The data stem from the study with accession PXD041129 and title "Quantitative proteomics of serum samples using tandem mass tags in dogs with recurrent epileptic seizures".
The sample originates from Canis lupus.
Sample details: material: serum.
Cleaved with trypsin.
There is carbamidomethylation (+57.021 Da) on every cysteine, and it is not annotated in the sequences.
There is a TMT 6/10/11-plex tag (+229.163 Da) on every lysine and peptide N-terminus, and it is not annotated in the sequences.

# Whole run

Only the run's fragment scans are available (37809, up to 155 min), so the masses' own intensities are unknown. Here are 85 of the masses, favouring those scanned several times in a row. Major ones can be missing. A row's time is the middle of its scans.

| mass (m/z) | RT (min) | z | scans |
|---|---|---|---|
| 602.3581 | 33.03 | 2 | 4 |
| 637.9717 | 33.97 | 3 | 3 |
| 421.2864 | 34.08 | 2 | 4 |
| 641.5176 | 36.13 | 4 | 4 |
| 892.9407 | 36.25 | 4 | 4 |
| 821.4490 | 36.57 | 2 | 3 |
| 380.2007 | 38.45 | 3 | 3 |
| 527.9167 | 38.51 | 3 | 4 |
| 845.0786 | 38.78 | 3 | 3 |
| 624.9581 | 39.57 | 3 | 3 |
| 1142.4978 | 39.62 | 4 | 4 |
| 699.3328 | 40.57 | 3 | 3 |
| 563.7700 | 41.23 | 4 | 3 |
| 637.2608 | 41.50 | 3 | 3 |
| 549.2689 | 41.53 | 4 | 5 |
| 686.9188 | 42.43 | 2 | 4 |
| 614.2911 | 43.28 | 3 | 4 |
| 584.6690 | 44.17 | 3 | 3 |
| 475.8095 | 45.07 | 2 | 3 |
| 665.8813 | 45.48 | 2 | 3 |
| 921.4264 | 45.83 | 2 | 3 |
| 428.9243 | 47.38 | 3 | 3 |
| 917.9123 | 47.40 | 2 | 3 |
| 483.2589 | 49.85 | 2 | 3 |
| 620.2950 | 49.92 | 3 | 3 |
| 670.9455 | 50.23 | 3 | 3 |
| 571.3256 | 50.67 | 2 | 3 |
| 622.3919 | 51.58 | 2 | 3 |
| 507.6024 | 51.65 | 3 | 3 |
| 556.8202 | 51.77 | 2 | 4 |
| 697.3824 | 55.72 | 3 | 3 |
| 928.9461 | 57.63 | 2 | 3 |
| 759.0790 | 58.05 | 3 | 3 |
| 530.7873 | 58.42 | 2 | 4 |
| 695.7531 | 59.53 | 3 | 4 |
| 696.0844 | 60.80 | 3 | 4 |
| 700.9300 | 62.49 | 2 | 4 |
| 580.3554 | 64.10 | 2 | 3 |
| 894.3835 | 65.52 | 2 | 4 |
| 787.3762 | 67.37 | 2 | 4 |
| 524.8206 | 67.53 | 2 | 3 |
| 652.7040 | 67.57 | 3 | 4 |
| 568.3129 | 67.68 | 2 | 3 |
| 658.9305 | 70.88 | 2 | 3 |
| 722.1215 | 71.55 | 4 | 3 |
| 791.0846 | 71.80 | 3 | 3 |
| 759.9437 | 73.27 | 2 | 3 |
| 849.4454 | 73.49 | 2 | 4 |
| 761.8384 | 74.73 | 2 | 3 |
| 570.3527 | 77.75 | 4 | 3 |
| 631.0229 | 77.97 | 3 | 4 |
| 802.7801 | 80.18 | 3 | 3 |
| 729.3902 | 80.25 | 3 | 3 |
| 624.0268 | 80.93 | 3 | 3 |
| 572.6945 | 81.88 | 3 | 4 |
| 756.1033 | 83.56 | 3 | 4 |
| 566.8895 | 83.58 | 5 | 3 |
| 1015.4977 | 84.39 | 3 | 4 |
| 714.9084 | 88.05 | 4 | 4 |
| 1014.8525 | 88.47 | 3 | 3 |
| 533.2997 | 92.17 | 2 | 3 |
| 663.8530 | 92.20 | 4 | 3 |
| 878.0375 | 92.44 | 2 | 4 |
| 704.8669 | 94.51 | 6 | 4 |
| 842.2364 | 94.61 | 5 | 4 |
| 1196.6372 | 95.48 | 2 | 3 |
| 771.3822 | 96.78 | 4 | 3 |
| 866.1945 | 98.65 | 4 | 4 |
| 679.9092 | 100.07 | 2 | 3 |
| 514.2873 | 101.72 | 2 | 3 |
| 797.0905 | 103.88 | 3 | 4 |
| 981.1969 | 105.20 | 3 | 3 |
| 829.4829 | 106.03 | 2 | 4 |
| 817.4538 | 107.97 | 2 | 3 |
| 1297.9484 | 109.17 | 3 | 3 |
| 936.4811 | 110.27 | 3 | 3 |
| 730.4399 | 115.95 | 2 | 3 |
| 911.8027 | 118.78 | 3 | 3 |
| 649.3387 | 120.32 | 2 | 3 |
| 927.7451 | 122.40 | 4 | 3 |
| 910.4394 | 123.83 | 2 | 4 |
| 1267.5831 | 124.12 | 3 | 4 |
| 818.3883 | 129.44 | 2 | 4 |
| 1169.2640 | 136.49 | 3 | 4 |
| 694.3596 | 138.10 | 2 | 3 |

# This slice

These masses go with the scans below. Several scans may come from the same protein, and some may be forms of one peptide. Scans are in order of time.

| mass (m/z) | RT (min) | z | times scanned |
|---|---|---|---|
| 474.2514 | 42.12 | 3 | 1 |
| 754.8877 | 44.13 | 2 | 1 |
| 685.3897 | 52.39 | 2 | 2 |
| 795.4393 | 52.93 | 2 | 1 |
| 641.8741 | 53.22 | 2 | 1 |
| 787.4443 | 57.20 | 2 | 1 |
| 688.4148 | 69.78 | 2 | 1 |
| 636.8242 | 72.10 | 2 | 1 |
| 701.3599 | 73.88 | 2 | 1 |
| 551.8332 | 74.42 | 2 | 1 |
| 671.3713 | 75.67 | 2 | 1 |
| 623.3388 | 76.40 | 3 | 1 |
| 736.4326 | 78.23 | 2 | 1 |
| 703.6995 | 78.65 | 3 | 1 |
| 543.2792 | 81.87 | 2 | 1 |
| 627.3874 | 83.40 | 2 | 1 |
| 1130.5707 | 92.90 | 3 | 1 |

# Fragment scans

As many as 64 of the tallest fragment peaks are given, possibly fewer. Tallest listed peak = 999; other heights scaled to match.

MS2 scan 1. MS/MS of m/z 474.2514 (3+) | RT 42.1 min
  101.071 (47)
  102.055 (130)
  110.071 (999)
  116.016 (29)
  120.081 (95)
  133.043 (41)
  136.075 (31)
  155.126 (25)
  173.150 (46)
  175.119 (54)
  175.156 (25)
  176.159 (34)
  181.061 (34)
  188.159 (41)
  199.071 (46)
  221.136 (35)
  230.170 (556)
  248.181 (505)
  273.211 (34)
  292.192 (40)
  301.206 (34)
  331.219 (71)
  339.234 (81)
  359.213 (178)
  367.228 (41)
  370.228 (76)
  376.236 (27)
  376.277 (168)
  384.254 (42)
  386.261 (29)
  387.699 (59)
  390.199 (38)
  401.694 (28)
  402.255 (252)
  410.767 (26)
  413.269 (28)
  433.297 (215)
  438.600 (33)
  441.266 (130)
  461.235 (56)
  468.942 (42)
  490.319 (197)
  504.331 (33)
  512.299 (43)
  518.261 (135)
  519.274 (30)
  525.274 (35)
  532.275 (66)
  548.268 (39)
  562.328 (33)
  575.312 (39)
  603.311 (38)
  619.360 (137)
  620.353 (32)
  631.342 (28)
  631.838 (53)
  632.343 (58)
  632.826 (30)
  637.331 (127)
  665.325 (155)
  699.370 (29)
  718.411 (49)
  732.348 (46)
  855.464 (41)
Top hit: CAGFHEGGK
Conf.: confident
Fragment ions:
mz,ion
376.277,y1
433.297,y2
490.319,y3
619.360,y4
390.199,b1
461.235,b2
518.261,b3
665.325,b4
401.694,b5^2
637.331,a4
102.055,imm E
110.071,imm H
120.081,imm F
133.043,imm C(cam)
230.170,tag ion

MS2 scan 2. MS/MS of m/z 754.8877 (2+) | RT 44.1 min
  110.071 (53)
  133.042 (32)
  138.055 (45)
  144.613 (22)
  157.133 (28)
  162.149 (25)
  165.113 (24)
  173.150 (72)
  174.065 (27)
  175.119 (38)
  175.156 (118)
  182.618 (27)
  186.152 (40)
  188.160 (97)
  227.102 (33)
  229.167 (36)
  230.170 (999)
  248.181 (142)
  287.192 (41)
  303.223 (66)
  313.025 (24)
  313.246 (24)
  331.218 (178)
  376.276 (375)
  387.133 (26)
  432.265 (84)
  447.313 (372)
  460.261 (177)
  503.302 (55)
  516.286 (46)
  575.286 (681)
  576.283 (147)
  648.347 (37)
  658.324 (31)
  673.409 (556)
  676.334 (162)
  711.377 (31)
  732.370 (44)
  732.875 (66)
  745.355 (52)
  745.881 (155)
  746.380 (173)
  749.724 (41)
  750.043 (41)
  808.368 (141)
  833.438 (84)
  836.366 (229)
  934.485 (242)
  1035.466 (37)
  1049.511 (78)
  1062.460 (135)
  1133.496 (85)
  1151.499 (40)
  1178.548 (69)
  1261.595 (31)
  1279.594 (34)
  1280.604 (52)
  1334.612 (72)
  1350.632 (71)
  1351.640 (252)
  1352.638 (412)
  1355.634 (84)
Top hit: TEDTCPEAK
Conf.: confident
Fragment ions:
mz,ion
376.276,y1
447.313,y2
673.409,y4
833.438,y5
934.485,y6
1049.511,y7
1178.548,y8
331.218,b1
460.261,b2
575.286,b3
676.334,b4
836.366,b5
1062.460,b7
1133.496,b8
658.324,b4-H2O
303.223,a1
432.265,a2
808.368,a5
745.881,precursor-H2O^2
746.380,precursor-NH3^2
227.102,int. PE
387.133,int. CPE
133.042,imm C(cam)
230.170,tag ion

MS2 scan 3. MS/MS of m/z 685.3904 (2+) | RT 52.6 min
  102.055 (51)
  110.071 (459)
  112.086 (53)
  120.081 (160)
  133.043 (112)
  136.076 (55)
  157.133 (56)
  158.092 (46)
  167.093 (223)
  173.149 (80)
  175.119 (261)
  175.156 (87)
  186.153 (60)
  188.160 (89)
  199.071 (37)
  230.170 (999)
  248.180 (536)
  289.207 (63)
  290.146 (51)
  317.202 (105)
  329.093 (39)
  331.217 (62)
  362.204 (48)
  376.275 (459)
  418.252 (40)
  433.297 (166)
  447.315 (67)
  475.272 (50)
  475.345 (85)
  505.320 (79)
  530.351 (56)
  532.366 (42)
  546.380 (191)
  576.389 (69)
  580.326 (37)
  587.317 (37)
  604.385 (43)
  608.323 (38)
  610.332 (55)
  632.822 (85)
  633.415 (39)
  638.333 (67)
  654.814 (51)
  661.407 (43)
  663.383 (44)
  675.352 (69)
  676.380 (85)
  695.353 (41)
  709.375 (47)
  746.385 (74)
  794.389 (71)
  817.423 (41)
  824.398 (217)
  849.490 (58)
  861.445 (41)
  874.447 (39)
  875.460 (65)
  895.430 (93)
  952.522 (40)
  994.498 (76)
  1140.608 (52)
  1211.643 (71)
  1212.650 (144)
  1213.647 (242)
Top hit: STGYADAVK
Conf.: confident
Fragment ions:
mz,ion
376.275,y1
475.345,y2
546.380,y3
661.407,y4
952.522,y7
317.202,b1
418.252,b2
475.272,b3
638.333,b4
709.375,b5
824.398,b6
895.430,b7
994.498,b8
289.207,a1
676.380,precursor-H2O^2
136.076,imm Y
230.170,tag ion

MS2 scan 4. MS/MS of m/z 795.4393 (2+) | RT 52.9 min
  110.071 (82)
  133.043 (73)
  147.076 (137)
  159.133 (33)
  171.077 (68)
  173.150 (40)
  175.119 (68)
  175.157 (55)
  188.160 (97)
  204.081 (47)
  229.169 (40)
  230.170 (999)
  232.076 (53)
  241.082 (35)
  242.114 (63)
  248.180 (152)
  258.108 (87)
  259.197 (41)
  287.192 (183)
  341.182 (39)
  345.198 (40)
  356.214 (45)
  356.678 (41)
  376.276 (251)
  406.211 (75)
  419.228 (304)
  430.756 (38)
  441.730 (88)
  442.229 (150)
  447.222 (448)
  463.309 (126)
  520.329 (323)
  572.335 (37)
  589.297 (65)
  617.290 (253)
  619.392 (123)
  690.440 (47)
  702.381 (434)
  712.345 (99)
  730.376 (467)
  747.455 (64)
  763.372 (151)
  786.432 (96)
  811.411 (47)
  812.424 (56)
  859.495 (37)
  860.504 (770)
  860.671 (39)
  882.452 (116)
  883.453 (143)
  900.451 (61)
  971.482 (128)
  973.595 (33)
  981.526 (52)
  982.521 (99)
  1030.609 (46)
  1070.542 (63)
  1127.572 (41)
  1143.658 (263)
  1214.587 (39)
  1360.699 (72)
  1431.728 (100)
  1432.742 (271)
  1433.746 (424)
Top hit: GCP(ox)GLP(ox)GAVGSK
Conf.: fairly confident
Fragment ions:
mz,ion
376.276,y1
463.309,y2
520.329,y3
619.392,y4
690.440,y5
747.455,y6
860.504,y7
430.756,y7^2
973.595,y8
1030.609,y9
1143.658,y10
572.335,y10^2
287.192,b1
447.222,b2
617.290,b4
730.376,b5
900.451,b7
971.482,b8
1070.542,b9
1127.572,b10
259.197,a1
419.228,a2
589.297,a4
702.381,a5
786.432,precursor-H2O^2
171.077,int. P(ox)G
242.114,int. P(ox)GA
341.182,int. GLP(ox)G
133.043,imm C(cam)
230.170,tag ion

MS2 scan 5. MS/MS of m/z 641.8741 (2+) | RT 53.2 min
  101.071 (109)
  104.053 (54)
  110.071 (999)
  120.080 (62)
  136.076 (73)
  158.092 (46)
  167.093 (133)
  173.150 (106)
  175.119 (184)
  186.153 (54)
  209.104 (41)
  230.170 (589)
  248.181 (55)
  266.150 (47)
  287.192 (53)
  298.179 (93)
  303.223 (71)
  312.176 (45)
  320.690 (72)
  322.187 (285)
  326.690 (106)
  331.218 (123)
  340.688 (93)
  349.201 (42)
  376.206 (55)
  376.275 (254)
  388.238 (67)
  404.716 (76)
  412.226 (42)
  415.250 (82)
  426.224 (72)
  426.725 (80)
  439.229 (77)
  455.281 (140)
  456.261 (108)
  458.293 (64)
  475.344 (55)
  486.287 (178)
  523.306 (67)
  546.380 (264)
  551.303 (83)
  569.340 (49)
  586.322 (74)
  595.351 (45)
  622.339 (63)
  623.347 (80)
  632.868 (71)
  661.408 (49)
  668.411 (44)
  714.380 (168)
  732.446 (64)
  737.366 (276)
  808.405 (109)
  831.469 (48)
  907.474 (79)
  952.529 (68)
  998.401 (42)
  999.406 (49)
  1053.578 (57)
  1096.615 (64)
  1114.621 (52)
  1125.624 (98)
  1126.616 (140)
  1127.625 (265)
Relative to scan 3, the neutral mass is about 87.03 Da lighter. Shared peaks include that scan's y1, y2, y3, y4 and y7. Moved by the same mass: scan 3's b2 to 331.218 (b1 here), b3 to 388.238 (b2 here), b4 to 551.303 (b3 here), b5 to 622.339 (b4 here), b6 to 737.366 (b5 here).
Top hit: TGYADAVK
Conf.: confident
Fragment ions:
mz,ion
376.275,y1
475.344,y2
546.380,y3
661.408,y4
732.446,y5
952.529,y7
331.218,b1
388.238,b2
551.303,b3
622.339,b4
737.366,b5
808.405,b6
907.474,b7
303.223,a1
523.306,a3
632.868,precursor-H2O^2
136.076,imm Y
230.170,tag ion

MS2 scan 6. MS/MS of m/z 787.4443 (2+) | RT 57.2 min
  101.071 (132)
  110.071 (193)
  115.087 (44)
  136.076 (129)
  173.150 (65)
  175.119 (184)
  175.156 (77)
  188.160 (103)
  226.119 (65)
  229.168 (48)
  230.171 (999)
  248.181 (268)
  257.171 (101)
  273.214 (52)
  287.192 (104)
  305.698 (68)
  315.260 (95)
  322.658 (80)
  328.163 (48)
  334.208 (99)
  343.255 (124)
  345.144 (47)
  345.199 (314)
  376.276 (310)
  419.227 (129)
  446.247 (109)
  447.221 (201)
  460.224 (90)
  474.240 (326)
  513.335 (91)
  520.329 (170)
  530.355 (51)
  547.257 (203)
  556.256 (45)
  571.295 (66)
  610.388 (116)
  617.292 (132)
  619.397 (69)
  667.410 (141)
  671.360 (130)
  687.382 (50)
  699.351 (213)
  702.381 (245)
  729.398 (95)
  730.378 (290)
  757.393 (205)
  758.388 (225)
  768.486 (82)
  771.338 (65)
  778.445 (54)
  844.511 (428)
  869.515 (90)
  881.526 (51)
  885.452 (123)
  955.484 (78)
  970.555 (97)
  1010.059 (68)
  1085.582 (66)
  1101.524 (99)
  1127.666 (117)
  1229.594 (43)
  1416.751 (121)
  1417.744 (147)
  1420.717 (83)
Relative to scan 4, the neutral mass is about 15.99 Da lighter. The peaks in common include that scan's b1, b2, b4, b5, y1, y3 and y4. Moved by the same mass: that scan's b8 to 955.484, y7 to 844.511, y10 to 1127.666.
Top hit: GCP(ox)GLPGAVGSK
Conf.: leaning
Fragment ions:
mz,ion
376.276,y1
520.329,y3
619.397,y4
844.511,y7
1127.666,y10
287.192,b1
447.221,b2
617.292,b4
730.378,b5
955.484,b8
419.227,a2
702.381,a5
778.445,precursor-H2O^2
226.119,int. PGA
230.171,tag ion

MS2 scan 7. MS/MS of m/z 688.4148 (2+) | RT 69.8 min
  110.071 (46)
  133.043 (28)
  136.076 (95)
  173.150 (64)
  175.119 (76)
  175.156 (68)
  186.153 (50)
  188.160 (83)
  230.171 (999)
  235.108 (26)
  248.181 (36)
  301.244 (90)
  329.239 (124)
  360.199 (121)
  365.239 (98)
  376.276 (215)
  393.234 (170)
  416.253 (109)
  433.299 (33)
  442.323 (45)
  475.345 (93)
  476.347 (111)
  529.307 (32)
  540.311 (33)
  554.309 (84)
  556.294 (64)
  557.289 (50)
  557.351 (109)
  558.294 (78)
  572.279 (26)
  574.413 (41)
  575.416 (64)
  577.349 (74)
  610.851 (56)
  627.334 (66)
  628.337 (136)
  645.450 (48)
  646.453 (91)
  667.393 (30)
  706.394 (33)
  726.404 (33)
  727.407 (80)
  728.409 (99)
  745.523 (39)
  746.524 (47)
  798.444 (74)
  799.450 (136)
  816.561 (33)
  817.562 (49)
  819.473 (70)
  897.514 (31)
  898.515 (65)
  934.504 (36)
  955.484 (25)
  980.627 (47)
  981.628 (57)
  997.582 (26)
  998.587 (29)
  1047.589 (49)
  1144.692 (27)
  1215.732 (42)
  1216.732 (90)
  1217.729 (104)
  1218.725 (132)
Top hit: VLDLEGSGK
Conf.: confident
Fragment ions:
mz,ion
376.276,y1
433.299,y2
577.349,y4
706.394,y5
819.473,y6
934.504,y7
1047.589,y8
329.239,b1
442.323,b2
557.351,b3
301.244,a1
230.171,tag ion

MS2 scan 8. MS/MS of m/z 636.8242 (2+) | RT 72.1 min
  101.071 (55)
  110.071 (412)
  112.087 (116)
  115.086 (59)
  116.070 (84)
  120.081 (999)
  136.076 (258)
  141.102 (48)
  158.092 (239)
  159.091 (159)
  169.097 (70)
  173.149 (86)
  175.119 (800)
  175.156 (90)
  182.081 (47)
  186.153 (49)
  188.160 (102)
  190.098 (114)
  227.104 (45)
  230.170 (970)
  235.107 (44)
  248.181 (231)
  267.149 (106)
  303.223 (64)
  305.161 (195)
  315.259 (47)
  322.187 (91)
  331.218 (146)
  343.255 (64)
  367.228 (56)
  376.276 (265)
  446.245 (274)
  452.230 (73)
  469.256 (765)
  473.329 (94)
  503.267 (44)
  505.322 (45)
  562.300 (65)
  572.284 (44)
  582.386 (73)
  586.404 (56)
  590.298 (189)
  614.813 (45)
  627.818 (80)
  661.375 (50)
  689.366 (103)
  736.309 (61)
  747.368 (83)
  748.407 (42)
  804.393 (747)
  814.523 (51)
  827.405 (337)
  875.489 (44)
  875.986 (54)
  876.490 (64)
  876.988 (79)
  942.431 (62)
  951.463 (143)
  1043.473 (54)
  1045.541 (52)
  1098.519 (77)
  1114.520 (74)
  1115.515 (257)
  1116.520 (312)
Top hit: TDGSVDFFR
Conf.: confident
Fragment ions:
mz,ion
175.119,y1
322.187,y2
469.256,y3
827.405,y7
942.431,y8
331.218,b1
446.245,b2
503.267,b3
590.298,b4
689.366,b5
804.393,b6
951.463,b7
158.092,y1-NH3
305.161,y2-NH3
452.230,y3-NH3
572.284,b4-H2O
303.223,a1
562.300,a4
661.375,a5
627.818,precursor-H2O^2
112.087,imm R-NH3
120.081,imm F
230.170,tag ion

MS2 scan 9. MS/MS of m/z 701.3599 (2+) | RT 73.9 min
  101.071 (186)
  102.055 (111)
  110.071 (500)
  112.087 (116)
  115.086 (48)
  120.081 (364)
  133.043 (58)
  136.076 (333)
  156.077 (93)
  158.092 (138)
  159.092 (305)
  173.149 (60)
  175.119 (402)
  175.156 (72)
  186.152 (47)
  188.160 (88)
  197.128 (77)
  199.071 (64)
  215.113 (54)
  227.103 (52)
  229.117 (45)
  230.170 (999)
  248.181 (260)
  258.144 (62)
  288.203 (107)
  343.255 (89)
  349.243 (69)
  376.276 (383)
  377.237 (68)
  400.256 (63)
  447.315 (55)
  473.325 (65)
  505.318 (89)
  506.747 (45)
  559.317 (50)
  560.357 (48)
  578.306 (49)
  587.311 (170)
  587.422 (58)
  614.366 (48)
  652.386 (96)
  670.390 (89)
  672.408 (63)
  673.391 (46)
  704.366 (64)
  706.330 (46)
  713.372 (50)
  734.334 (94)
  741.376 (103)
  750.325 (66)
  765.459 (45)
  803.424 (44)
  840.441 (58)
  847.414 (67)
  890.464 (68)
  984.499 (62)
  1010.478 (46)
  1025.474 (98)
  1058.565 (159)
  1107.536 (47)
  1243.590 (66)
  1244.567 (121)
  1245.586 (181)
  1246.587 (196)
Top hit: FGSGYVSGWGR
Conf.: confident
Fragment ions:
mz,ion
175.119,y1
1025.474,y10
377.237,b1
578.306,b4
741.376,b5
840.441,b6
984.499,b8
158.092,y1-NH3
215.113,y2-NH3
349.243,a1
112.087,imm R-NH3
120.081,imm F
136.076,imm Y
159.092,imm W
230.170,tag ion

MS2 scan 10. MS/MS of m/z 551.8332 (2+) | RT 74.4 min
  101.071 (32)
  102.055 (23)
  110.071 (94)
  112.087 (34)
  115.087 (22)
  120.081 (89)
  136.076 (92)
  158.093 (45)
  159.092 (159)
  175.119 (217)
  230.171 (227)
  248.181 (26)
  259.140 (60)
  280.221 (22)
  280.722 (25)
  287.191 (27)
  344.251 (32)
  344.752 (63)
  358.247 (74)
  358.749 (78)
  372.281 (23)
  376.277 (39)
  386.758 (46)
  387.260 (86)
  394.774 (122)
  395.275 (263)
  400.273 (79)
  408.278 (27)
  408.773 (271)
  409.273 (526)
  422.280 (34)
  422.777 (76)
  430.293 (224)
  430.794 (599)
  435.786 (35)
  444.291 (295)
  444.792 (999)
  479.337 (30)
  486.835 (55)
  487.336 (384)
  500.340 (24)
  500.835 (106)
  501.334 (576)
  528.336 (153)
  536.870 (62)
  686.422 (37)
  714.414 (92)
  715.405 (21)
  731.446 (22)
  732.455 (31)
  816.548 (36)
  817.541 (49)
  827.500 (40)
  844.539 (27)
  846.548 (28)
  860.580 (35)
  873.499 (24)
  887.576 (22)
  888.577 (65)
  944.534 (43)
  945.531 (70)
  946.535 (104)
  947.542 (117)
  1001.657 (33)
Top hit: GLQWLTR
Conf.: fairly confident
Fragment ions:
mz,ion
175.119,y1
287.191,b1
400.273,b2
528.336,b3
714.414,b4
827.500,b5
158.093,y1-NH3
259.140,y2-NH3
372.281,a2
500.340,a3
686.422,a4
101.071,imm Q
112.087,imm R-NH3
159.092,imm W
230.171,tag ion

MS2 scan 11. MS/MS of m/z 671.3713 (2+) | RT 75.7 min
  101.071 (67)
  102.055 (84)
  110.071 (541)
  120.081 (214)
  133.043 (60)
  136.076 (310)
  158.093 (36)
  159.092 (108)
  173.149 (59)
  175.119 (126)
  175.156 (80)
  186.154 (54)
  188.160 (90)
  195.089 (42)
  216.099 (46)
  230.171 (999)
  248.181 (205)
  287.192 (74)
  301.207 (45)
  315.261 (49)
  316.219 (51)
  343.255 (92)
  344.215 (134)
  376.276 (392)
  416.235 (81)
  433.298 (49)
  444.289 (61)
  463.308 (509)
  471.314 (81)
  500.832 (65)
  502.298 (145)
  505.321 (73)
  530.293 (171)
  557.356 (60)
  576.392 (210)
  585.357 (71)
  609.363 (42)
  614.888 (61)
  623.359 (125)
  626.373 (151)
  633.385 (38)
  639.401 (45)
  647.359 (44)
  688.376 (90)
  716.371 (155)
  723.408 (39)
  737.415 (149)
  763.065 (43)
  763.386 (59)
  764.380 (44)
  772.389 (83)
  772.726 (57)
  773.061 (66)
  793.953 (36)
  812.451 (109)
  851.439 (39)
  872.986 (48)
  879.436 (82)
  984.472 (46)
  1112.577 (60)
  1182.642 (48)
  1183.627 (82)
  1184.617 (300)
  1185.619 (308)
Top hit: GGWWYSK
Conf.: confident
Fragment ions:
mz,ion
376.276,y1
463.308,y2
626.373,y3
812.451,y4
287.192,b1
344.215,b2
530.293,b3
716.371,b4
879.436,b5
316.219,a2
502.298,a3
688.376,a4
851.439,a5
136.076,imm Y
159.092,imm W
230.171,tag ion

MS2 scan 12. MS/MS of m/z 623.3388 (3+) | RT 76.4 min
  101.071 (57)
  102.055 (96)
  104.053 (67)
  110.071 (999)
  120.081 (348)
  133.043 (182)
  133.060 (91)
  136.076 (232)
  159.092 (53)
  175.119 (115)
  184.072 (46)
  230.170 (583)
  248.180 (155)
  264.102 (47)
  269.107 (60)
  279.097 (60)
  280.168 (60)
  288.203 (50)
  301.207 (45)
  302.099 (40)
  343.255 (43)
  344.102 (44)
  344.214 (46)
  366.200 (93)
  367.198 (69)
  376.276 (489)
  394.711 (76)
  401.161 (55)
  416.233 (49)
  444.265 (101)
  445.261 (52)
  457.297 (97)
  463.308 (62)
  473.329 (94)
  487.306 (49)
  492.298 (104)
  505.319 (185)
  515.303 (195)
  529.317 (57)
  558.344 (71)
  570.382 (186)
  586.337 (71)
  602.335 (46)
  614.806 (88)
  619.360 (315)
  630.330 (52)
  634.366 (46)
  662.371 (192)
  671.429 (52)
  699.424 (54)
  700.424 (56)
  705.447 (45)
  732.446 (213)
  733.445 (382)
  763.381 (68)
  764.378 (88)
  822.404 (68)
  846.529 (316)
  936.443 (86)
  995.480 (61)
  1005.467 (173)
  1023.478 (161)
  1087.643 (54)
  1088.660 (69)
Top hit: VDAFCGGSIINEK
Conf.: confident
Fragment ions:
mz,ion
376.276,y1
505.319,y2
619.360,y3
732.446,y4
444.265,b2
515.303,b3
662.371,b4
822.404,b5
936.443,b7
1023.478,b8
602.335,y3-NH3
1005.467,b8-H2O
487.306,a3
995.480,a8
102.055,imm E
120.081,imm F
133.043,imm C(cam)
230.170,tag ion

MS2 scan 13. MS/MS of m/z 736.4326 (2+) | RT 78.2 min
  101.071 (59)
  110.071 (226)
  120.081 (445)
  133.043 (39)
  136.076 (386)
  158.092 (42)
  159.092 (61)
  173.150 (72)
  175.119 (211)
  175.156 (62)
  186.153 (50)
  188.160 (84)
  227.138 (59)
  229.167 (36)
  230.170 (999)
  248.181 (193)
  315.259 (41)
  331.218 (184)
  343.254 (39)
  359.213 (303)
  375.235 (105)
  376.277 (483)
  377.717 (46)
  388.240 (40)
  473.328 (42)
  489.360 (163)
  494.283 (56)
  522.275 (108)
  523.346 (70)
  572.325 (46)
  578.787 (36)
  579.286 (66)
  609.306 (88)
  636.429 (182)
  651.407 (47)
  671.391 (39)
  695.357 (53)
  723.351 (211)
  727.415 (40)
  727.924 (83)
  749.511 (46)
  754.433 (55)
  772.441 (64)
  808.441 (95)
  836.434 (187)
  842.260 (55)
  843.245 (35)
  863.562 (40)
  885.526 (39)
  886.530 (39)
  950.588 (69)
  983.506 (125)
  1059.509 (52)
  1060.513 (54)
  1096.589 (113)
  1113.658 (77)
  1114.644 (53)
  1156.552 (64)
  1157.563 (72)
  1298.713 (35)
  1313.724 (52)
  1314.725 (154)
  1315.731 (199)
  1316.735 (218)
Top hit: EYSNIFLK
Conf.: confident
Fragment ions:
mz,ion
376.277,y1
489.360,y2
636.429,y3
749.511,y4
863.562,y5
950.588,y6
1113.658,y7
359.213,b1
522.275,b2
609.306,b3
723.351,b4
836.434,b5
983.506,b6
1096.589,b7
331.218,a1
494.283,a2
695.357,a4
808.441,a5
727.924,precursor-NH3^2
120.081,imm F
136.076,imm Y
230.170,tag ion

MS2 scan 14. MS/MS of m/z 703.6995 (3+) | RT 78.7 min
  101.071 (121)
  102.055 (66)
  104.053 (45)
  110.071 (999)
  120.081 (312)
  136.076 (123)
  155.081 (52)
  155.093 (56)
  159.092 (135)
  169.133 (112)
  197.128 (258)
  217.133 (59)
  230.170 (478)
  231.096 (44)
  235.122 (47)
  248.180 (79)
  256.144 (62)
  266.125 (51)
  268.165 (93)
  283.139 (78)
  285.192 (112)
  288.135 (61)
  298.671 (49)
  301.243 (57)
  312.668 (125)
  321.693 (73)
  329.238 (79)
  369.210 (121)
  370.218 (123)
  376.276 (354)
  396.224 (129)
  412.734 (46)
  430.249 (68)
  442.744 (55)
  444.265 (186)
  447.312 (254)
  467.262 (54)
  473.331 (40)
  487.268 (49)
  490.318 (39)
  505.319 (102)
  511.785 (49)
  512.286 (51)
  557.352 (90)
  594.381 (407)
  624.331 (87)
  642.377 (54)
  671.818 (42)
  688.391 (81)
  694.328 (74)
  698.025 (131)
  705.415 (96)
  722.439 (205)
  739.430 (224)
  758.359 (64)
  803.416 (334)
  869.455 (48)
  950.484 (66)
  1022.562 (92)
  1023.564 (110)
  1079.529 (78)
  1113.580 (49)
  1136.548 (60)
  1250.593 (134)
Top hit: VDLMDFEGNHQFAK
Conf.: confident
Fragment ions:
mz,ion
376.276,y1
447.312,y2
594.381,y3
722.439,y4
430.249,y5^2
329.238,b1
444.265,b2
557.352,b3
688.391,b4
803.416,b5
950.484,b6
1079.529,b7
1136.548,b8
1250.593,b9
694.328,b10^2
758.359,b11^2
705.415,y4-NH3
301.243,a1
698.025,precursor-NH3^3
266.125,int. HQ
101.071,imm Q
102.055,imm E
104.053,imm M
110.071,imm H
120.081,imm F
230.170,tag ion

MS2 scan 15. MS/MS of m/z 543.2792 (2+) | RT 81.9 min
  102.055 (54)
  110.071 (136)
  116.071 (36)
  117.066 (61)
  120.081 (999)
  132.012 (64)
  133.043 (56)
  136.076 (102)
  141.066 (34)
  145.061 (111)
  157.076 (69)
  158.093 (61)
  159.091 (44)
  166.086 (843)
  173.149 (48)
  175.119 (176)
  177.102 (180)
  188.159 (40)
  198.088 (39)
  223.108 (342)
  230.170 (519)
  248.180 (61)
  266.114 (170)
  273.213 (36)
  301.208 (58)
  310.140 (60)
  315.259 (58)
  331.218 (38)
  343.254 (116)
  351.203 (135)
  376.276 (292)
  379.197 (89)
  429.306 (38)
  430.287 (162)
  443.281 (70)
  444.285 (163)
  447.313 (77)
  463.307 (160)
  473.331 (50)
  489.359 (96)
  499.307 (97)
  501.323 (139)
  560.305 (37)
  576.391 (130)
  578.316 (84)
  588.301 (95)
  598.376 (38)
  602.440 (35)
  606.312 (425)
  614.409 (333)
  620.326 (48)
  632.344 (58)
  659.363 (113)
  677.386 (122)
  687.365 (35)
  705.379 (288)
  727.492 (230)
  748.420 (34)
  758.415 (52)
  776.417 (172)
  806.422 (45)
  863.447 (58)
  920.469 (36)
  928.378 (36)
Top hit: LSCVSSGF
Conf.: fairly confident
Fragment ions:
mz,ion
166.086,y1
223.108,y2
310.140,y3
343.254,b1
430.287,b2
776.417,b5
863.447,b6
920.469,b7
315.259,a1
748.420,a5
120.081,imm F
133.043,imm C(cam)
230.170,tag ion

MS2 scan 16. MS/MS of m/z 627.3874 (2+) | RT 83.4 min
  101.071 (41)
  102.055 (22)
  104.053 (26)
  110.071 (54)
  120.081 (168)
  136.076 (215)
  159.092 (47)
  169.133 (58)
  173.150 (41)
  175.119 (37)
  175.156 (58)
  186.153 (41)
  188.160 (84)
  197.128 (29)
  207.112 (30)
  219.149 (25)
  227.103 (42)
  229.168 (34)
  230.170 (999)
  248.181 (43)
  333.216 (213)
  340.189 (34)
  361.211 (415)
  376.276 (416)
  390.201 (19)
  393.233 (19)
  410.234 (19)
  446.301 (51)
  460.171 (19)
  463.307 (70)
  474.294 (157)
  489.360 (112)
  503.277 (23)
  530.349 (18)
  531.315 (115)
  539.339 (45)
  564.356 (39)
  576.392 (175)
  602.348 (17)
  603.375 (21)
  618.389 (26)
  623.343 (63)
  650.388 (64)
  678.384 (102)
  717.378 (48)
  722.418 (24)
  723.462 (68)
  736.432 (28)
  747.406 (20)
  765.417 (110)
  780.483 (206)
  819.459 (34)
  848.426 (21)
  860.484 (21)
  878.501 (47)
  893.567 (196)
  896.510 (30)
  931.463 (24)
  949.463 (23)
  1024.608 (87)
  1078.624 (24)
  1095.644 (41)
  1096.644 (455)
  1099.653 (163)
Top hit: MLGISFK
Conf.: doubtful
Fragment ions:
mz,ion
376.276,y1
723.462,y4
780.483,y5
893.567,y6
361.211,b1
474.294,b2
531.315,b3
878.501,b6
860.484,b6-H2O
333.216,a1
446.301,a2
618.389,precursor-H2O^2
104.053,imm M
120.081,imm F
230.170,tag ion

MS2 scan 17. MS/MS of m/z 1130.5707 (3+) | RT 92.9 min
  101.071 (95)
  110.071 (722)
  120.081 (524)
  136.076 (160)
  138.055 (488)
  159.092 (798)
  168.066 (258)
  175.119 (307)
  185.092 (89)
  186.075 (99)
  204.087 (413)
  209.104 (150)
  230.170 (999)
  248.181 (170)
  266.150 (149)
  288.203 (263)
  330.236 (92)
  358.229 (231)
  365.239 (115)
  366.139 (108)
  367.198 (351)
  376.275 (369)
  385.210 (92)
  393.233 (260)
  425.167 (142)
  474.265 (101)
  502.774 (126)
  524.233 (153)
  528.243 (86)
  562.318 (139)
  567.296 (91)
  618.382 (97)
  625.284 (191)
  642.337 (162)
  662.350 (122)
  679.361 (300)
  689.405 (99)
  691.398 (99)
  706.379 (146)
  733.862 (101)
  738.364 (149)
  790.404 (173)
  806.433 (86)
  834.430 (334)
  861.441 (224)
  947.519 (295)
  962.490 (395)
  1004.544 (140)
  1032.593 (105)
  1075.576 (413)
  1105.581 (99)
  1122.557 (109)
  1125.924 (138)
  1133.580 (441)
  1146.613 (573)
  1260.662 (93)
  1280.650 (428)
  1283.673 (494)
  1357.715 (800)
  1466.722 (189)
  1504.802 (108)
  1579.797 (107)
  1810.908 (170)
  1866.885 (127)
Top hit: QGFGSQLGEFWLGNENIHALTAQGTSELR
Conf.: confident
Fragment ions:
mz,ion
175.119,y1
288.203,y2
662.350,y6
790.404,y7
861.441,y8
962.490,y9
1075.576,y10
1146.613,y11
1283.673,y12
642.337,y12^2
1810.908,y17
358.229,b1
562.318,b3
706.379,b5
834.430,b6
947.519,b7
1004.544,b8
1133.580,b9
1280.650,b10
1466.722,b11
1122.557,b18^2
330.236,a1
806.433,a6
1105.581,a9
209.104,int. HA
101.071,imm Q
110.071,imm H
120.081,imm F
159.092,imm W
230.170,tag ion

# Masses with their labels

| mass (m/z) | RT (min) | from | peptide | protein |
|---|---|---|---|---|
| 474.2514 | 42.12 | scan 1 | CAGFHEGGK | F9 |
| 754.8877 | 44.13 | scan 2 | TEDTCPEAK | FCN2 |
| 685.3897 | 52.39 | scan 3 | STGYADAVK | Ig-like domain-containing protein (A0A8C0Z682) |
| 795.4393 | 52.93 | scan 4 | GCP(ox)GLP(ox)GAVGSK | FCN2 |
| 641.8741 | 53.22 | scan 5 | TGYADAVK | Ig-like domain-containing protein (A0A8C0Z682) |
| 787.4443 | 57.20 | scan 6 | GCP(ox)GLPGAVGSK (uncertain) | FCN2, if the peptide is right |
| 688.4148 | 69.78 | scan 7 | VLDLEGSGK | FCN2 |
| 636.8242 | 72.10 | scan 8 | TDGSVDFFR | FCN2 |
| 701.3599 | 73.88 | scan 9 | FGSGYVSGWGR | F9 |
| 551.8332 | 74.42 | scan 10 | GLQWLTR | Ig-like domain-containing protein (A0A8C0Z682) |
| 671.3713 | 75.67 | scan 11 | GGWWYSK | FCN2 |
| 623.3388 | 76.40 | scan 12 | VDAFCGGSIINEK | F9 |
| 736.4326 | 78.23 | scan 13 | EYSNIFLK | F9 |
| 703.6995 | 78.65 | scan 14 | VDLMDFEGNHQFAK | FCN2 |
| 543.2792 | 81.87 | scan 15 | LSCVSSGF | Ig-like domain-containing protein (A0A8C0Z682) |
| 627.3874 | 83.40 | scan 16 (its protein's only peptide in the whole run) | MLGISFK (only a guess) | SYNE2, if the peptide is right (rests on one peptide) |
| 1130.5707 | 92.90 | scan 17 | QGFGSQLGEFWLGNENIHALTAQGTSELR | FCN2 |

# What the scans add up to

- Scans 1, 9, 12 and 13: 4 peptides of Coagulation factor IX (F9, P19540). These scans cover residues 239-251, 331-349 and 387-395 of its 452 residues.
- Scans 2, 4, 7, 8, 11, 14 and 17: 7 peptides of Ficolin 2 (FCN2, A0A8C0PRX5). These scans cover residues 25-42, 48-59, 158-166, 173-215 and 272-278 of its 322 residues. Scan 6 may belong here too.
- Scans 3, 5, 10 and 15: 4 peptides of Ig-like domain-containing protein (A0A8C0Z682). These scans cover residues 39-46, 63-69 and 76-84 of its 150 residues.